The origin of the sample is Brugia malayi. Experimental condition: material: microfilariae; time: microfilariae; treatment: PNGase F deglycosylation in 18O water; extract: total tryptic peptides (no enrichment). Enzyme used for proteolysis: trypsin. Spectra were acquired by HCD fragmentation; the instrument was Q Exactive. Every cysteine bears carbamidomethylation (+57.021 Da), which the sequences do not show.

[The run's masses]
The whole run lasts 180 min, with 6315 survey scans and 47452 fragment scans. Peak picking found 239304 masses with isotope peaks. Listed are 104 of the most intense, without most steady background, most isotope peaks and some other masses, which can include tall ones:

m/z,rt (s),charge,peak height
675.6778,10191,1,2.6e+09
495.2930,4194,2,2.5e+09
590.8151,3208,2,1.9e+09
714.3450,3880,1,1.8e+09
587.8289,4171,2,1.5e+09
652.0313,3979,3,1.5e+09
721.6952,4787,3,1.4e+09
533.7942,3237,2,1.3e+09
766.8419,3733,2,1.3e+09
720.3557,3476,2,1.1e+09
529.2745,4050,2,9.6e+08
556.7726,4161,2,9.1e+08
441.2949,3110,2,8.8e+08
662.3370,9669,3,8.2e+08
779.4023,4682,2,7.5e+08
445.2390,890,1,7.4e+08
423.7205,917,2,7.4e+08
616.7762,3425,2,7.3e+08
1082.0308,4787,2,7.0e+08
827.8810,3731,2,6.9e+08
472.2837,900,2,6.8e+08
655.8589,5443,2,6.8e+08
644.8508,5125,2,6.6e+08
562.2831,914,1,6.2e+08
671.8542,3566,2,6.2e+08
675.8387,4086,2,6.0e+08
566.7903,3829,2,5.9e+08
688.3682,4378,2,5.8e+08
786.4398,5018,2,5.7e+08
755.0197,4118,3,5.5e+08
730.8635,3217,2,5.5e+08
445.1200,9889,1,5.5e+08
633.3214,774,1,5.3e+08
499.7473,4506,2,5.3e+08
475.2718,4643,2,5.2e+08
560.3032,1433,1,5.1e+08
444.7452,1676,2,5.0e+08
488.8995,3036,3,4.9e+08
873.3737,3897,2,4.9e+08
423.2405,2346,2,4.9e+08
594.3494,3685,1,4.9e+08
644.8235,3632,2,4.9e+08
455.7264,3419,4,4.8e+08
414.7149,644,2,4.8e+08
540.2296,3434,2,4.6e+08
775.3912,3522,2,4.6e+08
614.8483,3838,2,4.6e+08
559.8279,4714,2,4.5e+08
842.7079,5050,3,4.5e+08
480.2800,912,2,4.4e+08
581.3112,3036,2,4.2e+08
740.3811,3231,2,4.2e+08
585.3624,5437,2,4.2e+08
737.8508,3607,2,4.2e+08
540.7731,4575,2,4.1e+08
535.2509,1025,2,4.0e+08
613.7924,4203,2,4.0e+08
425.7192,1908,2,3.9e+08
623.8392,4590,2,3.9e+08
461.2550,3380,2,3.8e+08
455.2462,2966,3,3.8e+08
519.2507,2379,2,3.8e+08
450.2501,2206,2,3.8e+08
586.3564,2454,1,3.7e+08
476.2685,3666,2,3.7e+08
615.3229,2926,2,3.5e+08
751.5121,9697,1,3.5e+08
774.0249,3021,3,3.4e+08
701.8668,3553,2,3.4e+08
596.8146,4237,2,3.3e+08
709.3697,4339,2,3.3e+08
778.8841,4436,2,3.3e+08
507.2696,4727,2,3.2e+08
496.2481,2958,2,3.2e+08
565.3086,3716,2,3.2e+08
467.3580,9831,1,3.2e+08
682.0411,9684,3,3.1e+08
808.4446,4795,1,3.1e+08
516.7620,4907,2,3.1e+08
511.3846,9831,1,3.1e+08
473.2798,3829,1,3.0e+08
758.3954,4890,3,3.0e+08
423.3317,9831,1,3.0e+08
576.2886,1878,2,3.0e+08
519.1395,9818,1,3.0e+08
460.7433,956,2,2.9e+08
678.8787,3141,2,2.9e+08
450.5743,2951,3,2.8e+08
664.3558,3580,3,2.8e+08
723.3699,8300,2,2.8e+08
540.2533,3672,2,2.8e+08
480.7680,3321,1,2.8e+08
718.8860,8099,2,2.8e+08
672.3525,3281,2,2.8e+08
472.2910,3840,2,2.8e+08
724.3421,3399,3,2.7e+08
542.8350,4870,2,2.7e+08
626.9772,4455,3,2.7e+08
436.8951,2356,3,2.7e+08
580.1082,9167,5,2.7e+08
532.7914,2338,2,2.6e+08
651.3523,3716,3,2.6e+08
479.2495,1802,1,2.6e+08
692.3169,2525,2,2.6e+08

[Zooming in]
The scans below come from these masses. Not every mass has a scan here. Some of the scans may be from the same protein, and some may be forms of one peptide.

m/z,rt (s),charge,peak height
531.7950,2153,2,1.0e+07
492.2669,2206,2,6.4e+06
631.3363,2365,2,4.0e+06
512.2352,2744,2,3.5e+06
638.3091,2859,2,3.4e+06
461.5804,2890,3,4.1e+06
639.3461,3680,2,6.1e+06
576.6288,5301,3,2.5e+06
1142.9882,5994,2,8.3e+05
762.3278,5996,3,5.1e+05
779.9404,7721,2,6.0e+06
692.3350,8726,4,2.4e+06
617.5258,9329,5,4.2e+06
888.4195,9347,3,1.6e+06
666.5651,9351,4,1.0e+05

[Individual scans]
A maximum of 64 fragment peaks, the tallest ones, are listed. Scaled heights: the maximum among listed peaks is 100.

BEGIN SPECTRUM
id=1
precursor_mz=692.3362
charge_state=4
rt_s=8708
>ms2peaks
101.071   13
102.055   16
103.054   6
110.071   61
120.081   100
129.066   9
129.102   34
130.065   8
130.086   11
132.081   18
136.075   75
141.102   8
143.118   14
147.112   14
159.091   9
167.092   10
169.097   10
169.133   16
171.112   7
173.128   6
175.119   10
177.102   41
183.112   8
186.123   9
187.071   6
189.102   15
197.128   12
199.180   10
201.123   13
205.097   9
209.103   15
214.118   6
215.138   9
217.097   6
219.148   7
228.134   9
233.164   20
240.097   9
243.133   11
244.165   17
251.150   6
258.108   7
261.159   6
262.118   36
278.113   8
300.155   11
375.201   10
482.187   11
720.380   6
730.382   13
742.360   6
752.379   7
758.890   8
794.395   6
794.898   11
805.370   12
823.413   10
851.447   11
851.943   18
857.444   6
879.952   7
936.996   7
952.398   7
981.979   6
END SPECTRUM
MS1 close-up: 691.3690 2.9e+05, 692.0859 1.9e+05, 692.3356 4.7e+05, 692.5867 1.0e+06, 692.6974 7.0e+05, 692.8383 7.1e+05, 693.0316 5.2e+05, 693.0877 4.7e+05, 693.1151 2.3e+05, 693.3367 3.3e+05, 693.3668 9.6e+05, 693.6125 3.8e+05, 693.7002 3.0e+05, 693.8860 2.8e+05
Leading candidate: FIESDNVYNVEQFVDTLHAYHPK at M+1
ID confidence: about even, 60%
Lower-ranked matches: none found
Matched peaks:
120.081: imm F
136.075: imm Y
110.071: imm H
129.102: y1-H2O
233.164: a2
244.165: y2
102.055: imm E
147.112: y1
101.071: imm Q
805.370: b7
130.086: y1-NH3
375.201: internal-QFV
752.379: y6
261.159: b2

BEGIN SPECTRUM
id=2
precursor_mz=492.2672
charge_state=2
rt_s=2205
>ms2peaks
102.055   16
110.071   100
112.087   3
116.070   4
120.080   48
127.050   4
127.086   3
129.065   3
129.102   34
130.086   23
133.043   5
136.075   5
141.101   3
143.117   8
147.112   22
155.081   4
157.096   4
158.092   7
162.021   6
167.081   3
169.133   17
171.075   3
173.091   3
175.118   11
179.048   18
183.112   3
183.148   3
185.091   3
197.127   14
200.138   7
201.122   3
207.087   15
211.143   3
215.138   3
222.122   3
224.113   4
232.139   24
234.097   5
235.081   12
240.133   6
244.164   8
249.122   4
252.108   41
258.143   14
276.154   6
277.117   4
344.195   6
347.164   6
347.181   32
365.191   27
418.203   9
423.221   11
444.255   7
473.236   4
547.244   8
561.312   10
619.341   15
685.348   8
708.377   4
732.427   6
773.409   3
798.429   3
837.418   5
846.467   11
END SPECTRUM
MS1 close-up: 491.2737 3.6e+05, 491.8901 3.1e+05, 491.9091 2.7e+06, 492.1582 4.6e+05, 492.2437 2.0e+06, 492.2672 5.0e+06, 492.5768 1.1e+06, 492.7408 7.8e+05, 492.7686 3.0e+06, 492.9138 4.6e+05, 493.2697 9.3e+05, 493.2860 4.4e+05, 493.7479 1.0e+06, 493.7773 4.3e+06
Leading candidate: HNIPVFEK
ID confidence: almost certain, 99%
Lower-ranked matches: none found
Matched peaks:
110.071: imm H
120.080: imm F
252.108: b2
129.102: y1-H2O
347.181: b3-H2O
365.191: b3
130.086: y1-NH3
147.112: y1
169.133: internal-PV-CO
102.055: imm E
619.341: y5
197.127: internal-PV
258.143: y2-H2O
235.081: b2-NH3
846.467: y7
423.221: y3
561.312: b5
344.195: internal-PVF
732.427: y6
276.154: y2
837.418: b7
234.097: b2-H2O
708.377: b6
277.117: internal-FE
249.122: internal-FE-CO
473.236: internal-PVFE
224.113: a2
211.143: internal-IP
183.148: internal-IP-CO

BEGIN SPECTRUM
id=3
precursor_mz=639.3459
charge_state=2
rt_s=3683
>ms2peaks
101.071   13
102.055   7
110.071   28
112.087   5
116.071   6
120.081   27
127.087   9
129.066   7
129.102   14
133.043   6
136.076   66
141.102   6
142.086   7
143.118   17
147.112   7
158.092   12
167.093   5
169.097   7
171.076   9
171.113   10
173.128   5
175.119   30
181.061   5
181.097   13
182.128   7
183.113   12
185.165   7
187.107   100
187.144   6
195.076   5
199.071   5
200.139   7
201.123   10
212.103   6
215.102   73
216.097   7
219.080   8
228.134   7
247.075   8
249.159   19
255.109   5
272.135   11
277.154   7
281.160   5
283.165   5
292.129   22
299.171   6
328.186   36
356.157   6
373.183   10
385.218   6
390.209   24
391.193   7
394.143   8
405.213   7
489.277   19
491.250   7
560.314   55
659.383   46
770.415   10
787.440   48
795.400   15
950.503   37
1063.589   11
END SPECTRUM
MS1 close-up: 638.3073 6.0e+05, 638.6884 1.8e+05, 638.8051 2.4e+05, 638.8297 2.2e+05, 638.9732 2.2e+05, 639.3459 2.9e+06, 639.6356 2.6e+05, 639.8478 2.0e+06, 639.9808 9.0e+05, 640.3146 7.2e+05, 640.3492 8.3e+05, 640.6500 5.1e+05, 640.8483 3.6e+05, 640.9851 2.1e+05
Leading candidate: DVLYQVAVTNR
ID confidence: almost certain, 99%
Lower-ranked matches: none found
Matched peaks:
187.107: a2
215.102: b2
136.076: imm Y
560.314: y5
787.440: y7
659.383: y6
950.503: y8
328.186: b3
175.119: y1
390.209: y3
292.129: internal-YQ
489.277: y4
249.159: internal-LY-CO
143.118: internal-VA-CO
101.071: imm Q
183.113: internal-VT-H2O
158.092: y1-NH3
272.135: y2-NH3
1063.589: y9
171.113: internal-VA
373.183: y3-NH3
201.123: internal-VT
770.415: y7-NH3
405.213: internal-LYQ
200.139: internal-QV-CO
277.154: internal-LY
228.134: internal-QV
491.250: b4
216.097: internal-TN
385.218: y7-H2O(2+)
299.171: internal-QVA
173.128: internal-VT-CO
112.087: imm R-NH3

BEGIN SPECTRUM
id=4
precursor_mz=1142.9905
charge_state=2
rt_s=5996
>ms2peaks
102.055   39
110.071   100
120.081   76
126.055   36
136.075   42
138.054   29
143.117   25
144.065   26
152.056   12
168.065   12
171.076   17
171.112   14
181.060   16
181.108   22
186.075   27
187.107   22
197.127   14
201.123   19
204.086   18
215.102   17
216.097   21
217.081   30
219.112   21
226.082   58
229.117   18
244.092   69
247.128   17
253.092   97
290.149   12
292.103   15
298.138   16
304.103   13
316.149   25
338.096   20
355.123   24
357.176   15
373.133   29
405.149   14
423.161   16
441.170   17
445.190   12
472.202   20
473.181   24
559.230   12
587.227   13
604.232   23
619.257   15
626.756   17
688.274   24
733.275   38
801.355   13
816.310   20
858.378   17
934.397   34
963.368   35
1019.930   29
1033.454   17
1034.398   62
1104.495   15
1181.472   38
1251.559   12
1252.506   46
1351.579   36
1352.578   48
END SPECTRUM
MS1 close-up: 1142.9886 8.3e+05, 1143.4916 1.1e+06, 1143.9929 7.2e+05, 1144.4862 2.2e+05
Leading candidate: HDSTYETEAFAVTDVENELD
ID confidence: almost certain, 99%
Lower-ranked matches: none found
Matched peaks:
110.071: imm H
253.092: b2
120.081: imm F
244.092: internal-EN
1034.398: b9
226.082: internal-EN-H2O
1352.578: b12 M+1
1252.506: b11
136.075: imm Y
102.055: imm E
733.275: b6
1181.472: b10
1351.579: b12
963.368: b8
934.397: y8
217.081: internal-TD
373.133: internal-ENE
1019.930: b18(2+)
143.117: internal-AV-CO
316.149: internal-VTD
473.181: y4-NH3
355.123: internal-ENE-H2O
604.232: b5
187.107: internal-DV-CO
216.097: internal-EN-CO
219.112: internal-AF
816.310: b7-H2O
472.202: y4-H2O
201.123: internal-VT
229.117: y2-H2O
441.170: b4
1033.454: y9
215.102: internal-DV
247.128: y2
626.756: b11(2+)
298.138: internal-VTD-H2O
423.161: b4-H2O
619.257: y5
357.176: internal-NEL
1104.495: y10
171.112: internal-AV
290.149: internal-AFA
1251.559: y11
445.190: internal-TDVE

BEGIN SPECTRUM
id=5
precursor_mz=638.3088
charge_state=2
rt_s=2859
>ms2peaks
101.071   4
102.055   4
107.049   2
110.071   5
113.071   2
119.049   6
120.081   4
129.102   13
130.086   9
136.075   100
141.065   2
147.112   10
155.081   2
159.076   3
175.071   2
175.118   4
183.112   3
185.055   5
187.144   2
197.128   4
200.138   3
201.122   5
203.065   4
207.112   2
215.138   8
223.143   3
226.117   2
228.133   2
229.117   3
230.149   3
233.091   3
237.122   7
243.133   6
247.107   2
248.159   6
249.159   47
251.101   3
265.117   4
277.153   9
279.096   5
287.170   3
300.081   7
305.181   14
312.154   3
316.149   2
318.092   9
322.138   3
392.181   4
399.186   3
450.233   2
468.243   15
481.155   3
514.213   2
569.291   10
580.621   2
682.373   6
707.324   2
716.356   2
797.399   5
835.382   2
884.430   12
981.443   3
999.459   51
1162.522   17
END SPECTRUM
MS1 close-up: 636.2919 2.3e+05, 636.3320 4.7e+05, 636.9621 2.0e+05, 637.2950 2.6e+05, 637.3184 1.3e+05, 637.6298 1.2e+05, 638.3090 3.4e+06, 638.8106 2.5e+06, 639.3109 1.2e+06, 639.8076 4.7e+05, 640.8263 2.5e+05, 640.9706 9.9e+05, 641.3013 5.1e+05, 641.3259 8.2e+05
Leading candidate: IYDSDLTYGTK
ID confidence: almost certain, 99%
Lower-ranked matches: none found
Matched peaks:
136.075: imm Y
999.459: y9
249.159: a2
1162.522: y10
468.243: y4
305.181: y3
129.102: y1-H2O
884.430: y8
147.112: y1
569.291: y5
318.092: internal-DSD
130.086: y1-NH3
277.153: b2
215.138: internal-LT
237.122: internal-TY-CO
300.081: internal-DSD-H2O
248.159: y2
682.373: y6
279.096: internal-YD
185.055: internal-DS-H2O
201.122: internal-DL-CO
797.399: y7
203.065: internal-DS
265.117: internal-TY
392.181: b3
197.128: internal-LT-H2O
159.076: internal-GT
287.170: y3-H2O
251.101: internal-YD-CO
981.443: y9-H2O
229.117: internal-DL
230.149: y2-H2O
481.155: internal-YDSD
322.138: internal-TYG
707.324: b6
175.071: internal-DS-CO
141.065: internal-GT-H2O
187.144: internal-LT-CO
450.233: y4-H2O
247.107: internal-TY-H2O
316.149: internal-SDL

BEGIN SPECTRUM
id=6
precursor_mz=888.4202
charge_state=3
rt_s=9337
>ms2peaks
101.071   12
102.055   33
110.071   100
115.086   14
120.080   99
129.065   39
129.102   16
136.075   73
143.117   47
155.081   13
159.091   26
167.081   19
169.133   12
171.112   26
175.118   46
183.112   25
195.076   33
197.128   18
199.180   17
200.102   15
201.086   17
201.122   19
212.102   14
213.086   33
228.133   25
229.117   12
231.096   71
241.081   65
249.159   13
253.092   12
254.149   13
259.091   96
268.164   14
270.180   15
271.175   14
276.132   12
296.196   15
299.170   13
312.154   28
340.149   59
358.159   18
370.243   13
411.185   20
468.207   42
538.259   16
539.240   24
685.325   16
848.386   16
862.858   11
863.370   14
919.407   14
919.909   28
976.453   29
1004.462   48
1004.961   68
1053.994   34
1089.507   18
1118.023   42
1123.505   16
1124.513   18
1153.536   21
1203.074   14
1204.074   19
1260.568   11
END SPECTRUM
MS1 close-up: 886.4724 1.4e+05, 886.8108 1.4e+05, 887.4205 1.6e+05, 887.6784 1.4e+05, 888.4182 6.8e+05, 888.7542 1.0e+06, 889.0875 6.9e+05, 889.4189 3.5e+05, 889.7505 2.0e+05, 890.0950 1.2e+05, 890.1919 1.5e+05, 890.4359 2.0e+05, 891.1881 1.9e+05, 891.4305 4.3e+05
Leading candidate: EEVAGAVGLLYDADHFQYFFTDR
ID confidence: almost certain, 99%
Lower-ranked matches: none found
Matched peaks:
110.071: imm H
120.080: imm F
259.091: b2
136.075: imm Y
231.096: a2
1004.961: y16(2+) M+1
241.081: b2-H2O
340.149: b3-H2O
1004.462: y16(2+)
143.117: internal-VA-CO
175.118: y1
1118.023: y19(2+)
468.207: b5-H2O
129.065: internal-AG
1053.994: y17(2+)
102.055: a1
976.453: y7
919.909: y14(2+) M+1
171.112: internal-VA
228.133: internal-VAG
539.240: b6-H2O
1153.536: y20(2+)
411.185: b4-H2O
201.122: internal-EV-CO
358.159: b3
1089.507: y18(2+)
1124.513: y8 M+1
538.259: y4
848.386: y6
685.325: y5
1123.505: y8
270.180: internal-VGL
200.102: internal-AGA
919.407: y14(2+)
1203.074: y21(2+)
299.170: internal-VAGA
253.092: internal-DH
276.132: internal-FQ
229.117: internal-EV
101.071: imm Q
1260.568: y9
862.858: y13(2+)

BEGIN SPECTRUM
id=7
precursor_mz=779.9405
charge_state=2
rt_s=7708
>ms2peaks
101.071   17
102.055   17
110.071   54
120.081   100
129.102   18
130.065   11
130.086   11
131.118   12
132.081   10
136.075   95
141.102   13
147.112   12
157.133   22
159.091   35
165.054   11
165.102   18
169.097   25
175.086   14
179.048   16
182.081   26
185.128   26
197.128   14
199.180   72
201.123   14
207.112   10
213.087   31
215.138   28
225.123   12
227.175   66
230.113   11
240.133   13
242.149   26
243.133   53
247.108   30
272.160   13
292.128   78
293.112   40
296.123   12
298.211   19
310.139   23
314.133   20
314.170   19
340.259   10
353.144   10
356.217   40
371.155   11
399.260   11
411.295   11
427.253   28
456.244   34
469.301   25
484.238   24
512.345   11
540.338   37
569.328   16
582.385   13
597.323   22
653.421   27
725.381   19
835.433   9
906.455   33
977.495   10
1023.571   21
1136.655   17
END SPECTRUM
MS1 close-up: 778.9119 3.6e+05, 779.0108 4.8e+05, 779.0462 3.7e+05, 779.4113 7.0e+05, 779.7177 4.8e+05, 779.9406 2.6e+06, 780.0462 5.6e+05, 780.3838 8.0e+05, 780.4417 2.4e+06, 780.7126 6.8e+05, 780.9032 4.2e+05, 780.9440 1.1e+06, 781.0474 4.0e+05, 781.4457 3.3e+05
Leading candidate: IILELAPDTGLLQY
ID confidence: almost certain, 99%
Lower-ranked matches: none found
Matched peaks:
136.075: imm Y
292.128: y2-H2O
199.180: a2
227.175: b2
356.217: internal-ILE
293.112: y2-NH3
906.455: y8
427.253: internal-LELA
653.421: b6
182.081: y1
469.301: b4
484.238: internal-PDTGL
310.139: y2
597.323: internal-PDTGLL
1023.571: b10
314.133: internal-PDT
314.170: internal-ELA
102.055: imm E
1136.655: b11
101.071: imm Q
582.385: b5
272.160: internal-TGL
296.123: internal-PDT-H2O
371.155: internal-PDTG
340.259: b3
977.495: y9

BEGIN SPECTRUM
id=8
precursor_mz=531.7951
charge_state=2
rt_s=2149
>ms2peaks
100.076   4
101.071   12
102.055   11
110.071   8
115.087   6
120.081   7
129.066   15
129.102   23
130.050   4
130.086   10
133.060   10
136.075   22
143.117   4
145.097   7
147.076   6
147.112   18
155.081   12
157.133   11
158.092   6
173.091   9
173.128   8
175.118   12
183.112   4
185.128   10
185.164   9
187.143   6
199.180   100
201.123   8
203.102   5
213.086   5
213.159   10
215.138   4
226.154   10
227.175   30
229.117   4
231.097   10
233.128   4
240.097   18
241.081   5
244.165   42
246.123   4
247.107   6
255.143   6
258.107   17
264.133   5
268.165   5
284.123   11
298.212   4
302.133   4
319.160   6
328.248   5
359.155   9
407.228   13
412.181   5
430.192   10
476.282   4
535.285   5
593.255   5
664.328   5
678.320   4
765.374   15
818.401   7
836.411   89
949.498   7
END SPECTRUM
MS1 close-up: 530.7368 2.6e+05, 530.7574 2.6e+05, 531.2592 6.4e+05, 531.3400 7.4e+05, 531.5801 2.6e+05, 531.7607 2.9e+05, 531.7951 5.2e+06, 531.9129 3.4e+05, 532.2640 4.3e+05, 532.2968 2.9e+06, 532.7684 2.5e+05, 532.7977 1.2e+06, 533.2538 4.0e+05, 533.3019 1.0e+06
Leading candidate: IIATEQYPK
ID confidence: almost certain, 99%
Lower-ranked matches: none found
Matched peaks:
199.180: a2
836.411: y7
244.165: y2
227.175: b2
129.102: y1-H2O
136.075: imm Y
240.097: internal-EQ-H2O
147.112: y1
258.107: internal-EQ
765.374: y6
407.228: y3
101.071: imm Q
155.081: internal-AT-H2O
157.133: internal-IA-CO
284.123: internal-ATE-H2O
102.055: imm E
430.192: internal-ATEQ
226.154: y2-H2O
130.086: y1-NH3
185.128: internal-IA
231.097: internal-TE
173.091: internal-AT
359.155: internal-TEQ
818.401: y7-H2O
145.097: internal-AT-CO
949.498: y8
203.102: internal-TE-CO
535.285: y4
213.086: internal-TE-H2O
664.328: y5
298.212: b3
302.133: internal-ATE

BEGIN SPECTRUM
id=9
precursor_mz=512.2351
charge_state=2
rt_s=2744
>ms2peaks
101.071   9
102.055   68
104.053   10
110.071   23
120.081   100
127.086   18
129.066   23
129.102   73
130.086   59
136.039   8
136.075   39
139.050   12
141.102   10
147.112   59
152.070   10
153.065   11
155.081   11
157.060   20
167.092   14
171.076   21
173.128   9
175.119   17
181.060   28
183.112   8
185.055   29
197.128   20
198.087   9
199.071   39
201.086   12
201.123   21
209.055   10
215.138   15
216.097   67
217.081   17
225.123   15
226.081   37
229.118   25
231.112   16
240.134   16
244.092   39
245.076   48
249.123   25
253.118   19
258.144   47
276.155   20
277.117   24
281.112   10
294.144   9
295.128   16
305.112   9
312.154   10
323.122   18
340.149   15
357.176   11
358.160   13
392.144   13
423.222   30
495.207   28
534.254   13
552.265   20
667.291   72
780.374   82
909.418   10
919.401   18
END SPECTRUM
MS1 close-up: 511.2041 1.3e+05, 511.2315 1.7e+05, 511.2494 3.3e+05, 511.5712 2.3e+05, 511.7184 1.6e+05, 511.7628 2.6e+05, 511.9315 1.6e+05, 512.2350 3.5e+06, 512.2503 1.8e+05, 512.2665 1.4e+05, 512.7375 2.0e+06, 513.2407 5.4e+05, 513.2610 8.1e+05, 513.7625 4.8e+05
Leading candidate: NELDEFEK
ID confidence: almost certain, 99%
Lower-ranked matches: none found
Matched peaks:
120.081: imm F
780.374: y6
129.102: y1-H2O
667.291: y5
102.055: imm E
216.097: a2
147.112: y1
130.086: y1-NH3
245.076: internal-DE
258.144: y2-H2O
244.092: b2
226.081: b2-H2O
423.222: y3
229.118: internal-LD
249.123: internal-EF-CO
277.117: internal-EF
201.123: internal-LD-CO
276.155: y2
552.265: y4
217.081: internal-DE-CO
340.149: b3-NH3
358.160: internal-ELD
534.254: y4-H2O
392.144: internal-DEF
357.176: b3
909.418: y7

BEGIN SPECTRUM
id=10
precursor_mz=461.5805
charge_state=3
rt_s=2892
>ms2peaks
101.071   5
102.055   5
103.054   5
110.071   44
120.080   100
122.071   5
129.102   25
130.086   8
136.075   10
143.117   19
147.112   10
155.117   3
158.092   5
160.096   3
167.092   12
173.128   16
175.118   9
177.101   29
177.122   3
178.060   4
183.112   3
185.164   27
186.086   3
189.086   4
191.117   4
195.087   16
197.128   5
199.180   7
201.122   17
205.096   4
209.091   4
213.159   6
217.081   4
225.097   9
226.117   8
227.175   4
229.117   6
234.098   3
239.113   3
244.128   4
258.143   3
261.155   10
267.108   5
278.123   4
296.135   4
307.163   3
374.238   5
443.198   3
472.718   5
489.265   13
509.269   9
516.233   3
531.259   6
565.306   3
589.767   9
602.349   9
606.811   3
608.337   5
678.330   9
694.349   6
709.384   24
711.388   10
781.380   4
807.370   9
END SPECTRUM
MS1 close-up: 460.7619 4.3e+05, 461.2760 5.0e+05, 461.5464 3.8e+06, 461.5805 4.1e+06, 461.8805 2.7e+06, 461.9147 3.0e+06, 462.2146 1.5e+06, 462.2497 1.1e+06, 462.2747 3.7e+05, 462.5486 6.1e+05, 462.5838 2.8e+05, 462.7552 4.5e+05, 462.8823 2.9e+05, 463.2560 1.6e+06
Leading candidate: GLGHTVSELDLNK
ID confidence: almost certain, 99%
Lower-ranked matches: none found
Matched peaks:
110.071: imm H
129.102: y1-H2O
143.117: a2
489.265: y4
261.155: y2
147.112: y1
602.349: y5
130.086: y1-NH3
102.055: imm E
374.238: y3
781.380: b8
244.128: y2-NH3
278.123: internal-GHT-H2O
296.135: internal-GHT
606.811: y11(2+)
565.306: b6

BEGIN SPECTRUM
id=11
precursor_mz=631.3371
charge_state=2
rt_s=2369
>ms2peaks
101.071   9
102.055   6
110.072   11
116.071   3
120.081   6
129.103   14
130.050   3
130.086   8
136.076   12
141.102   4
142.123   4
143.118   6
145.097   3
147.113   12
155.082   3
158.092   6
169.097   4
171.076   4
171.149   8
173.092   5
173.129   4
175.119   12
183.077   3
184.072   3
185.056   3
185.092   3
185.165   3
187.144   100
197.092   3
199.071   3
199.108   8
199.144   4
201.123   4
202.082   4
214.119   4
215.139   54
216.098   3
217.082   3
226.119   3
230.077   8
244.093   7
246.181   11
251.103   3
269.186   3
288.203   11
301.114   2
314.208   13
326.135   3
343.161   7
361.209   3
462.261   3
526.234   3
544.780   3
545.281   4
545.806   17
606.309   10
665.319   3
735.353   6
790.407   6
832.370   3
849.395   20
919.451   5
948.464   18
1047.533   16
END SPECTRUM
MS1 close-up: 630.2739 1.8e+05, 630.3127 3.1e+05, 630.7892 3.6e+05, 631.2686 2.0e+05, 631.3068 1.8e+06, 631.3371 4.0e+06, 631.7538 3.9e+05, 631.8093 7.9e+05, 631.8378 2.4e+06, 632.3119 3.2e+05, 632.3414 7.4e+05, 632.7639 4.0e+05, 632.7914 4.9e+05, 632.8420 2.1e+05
Leading candidate: TLVVNEGSTDVK
ID confidence: almost certain, 99%
Lower-ranked matches: none found
Matched peaks:
187.144: a2
215.139: b2
849.395: y8
948.464: y9
1047.533: y10
129.103: y1-H2O
314.208: b3
147.113: y1
246.181: y2
606.309: y6
171.149: internal-VV-CO
130.086: y1-NH3
244.093: internal-NE
343.161: internal-VNE
102.055: imm E
735.353: y7
214.119: internal-VN
199.144: internal-VV
216.098: internal-NE-CO
832.370: y8-NH3
217.082: internal-TD
361.209: y3
462.261: y4
199.071: internal-TD-H2O
301.114: internal-NEG

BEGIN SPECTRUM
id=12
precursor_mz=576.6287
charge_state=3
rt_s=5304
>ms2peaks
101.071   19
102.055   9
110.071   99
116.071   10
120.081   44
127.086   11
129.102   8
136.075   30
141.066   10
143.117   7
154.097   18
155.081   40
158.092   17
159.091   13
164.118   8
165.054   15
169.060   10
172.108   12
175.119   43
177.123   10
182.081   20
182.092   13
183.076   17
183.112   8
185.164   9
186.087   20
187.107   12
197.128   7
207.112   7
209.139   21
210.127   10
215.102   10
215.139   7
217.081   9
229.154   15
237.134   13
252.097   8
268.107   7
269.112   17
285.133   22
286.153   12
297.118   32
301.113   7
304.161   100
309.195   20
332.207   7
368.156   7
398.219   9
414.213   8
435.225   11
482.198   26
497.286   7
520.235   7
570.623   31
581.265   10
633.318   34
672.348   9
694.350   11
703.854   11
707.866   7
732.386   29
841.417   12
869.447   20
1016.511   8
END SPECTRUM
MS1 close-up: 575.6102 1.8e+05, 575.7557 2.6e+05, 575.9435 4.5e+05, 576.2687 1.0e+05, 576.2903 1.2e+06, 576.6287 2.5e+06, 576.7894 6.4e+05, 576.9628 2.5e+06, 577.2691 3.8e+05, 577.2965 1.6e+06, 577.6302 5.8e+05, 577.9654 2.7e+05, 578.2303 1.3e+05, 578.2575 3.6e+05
Leading candidate: QANADVLFHVLTDER
ID confidence: almost certain, 99%
Lower-ranked matches: none found
Matched peaks:
304.161: y2
110.071: imm H
120.081: imm F
175.119: y1
633.318: y5
297.118: b3-NH3
570.623: precursor-H2O(3+)
732.386: y6
482.198: b5-H2O
285.133: internal-FH
209.139: internal-HV-CO
186.087: internal-AN
869.447: y7
101.071: a1
158.092: y1-NH3
183.076: b2-NH3
182.092: b2-H2O
237.134: internal-HV
841.417: b8-H2O
187.107: internal-DV-CO
286.153: a3
172.108: a2
435.225: y7(2+)
694.350: b7-H2O
703.854: b13-H2O(2+)
215.102: internal-DV
581.265: b6-H2O
102.055: imm E
672.348: y11(2+)
217.081: internal-TD
398.219: internal-LFH
1016.511: y8
215.139: internal-LT
301.113: internal-NAD
520.235: y4
197.128: internal-LT-H2O
707.866: y12(2+)
497.286: internal-VLFH
368.156: b4-NH3

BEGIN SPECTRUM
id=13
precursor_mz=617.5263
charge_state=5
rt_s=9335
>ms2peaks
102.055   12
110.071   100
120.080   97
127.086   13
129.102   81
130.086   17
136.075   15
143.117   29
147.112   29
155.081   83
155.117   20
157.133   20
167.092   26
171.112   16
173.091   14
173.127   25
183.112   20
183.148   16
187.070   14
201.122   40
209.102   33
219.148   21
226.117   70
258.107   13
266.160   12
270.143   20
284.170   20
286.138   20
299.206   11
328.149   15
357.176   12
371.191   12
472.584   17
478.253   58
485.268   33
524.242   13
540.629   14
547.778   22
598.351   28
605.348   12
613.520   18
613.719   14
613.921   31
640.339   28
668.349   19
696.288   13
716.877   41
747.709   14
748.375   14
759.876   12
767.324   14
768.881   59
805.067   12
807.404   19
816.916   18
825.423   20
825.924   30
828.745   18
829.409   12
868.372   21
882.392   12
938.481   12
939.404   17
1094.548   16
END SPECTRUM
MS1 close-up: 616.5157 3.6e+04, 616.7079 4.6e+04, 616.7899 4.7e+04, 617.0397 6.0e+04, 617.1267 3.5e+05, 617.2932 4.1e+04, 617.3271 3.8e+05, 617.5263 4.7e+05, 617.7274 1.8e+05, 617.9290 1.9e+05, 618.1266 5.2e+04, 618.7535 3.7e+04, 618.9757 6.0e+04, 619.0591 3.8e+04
Leading candidate: unidentified

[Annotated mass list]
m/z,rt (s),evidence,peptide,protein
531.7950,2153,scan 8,IIATEQYPK,Bma-marb-1
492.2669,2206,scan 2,HNIPVFEK,Bma-marb-1
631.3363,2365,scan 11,TLVVNEGSTDVK,Bma-tps-2
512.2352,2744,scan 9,NELDEFEK,Bma-tps-2
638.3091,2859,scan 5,IYDSDLTYGTK,Bma-tps-2
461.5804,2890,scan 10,GLGHTVSELDLNK,Bma-marb-1
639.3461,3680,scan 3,DVLYQVAVTNR,Bma-tps-2
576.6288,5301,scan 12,QANADVLFHVLTDER,Bma-tps-2
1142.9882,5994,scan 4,HDSTYETEAFAVTDVENELD,ATP-dependent 6-phosphofructokinase (A0A0H5S2N9)
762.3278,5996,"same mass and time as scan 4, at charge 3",HDSTYETEAFAVTDVENELD,ATP-dependent 6-phosphofructokinase (A0A0H5S2N9)
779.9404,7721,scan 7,IILELAPDTGLLQY,Bma-marb-1
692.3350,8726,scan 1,FIESDNVYNVEQFVDTLHAYHPK at M+1 (uncertain),"Bma-tps-2, if the peptide is right"
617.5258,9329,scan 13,unlabelled,-
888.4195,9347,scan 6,EEVAGAVGLLYDADHFQYFFTDR,Bma-tps-2
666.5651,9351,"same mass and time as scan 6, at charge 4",EEVAGAVGLLYDADHFQYFFTDR,Bma-tps-2

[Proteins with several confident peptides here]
- Scans 2, 7, 8 and 10: 4 peptides of Isochorismatase domain-containing protein 1 (Bma-marb-1, A0A4E9FQW5). These scans cover residues 54-83 and 182-195 of its 197 residues.
- Scans 3, 5, 6, 9, 11 and 12: 6 peptides of alpha,alpha-trehalose-phosphate synthase (UDP-forming) (Bma-tps-2, A0A4E9FGW5). These scans cover residues 139-149, 369-383, 663-673, 922-929, 965-987 and 1146-1157 of its 1276 residues. Scan 1 may belong here too.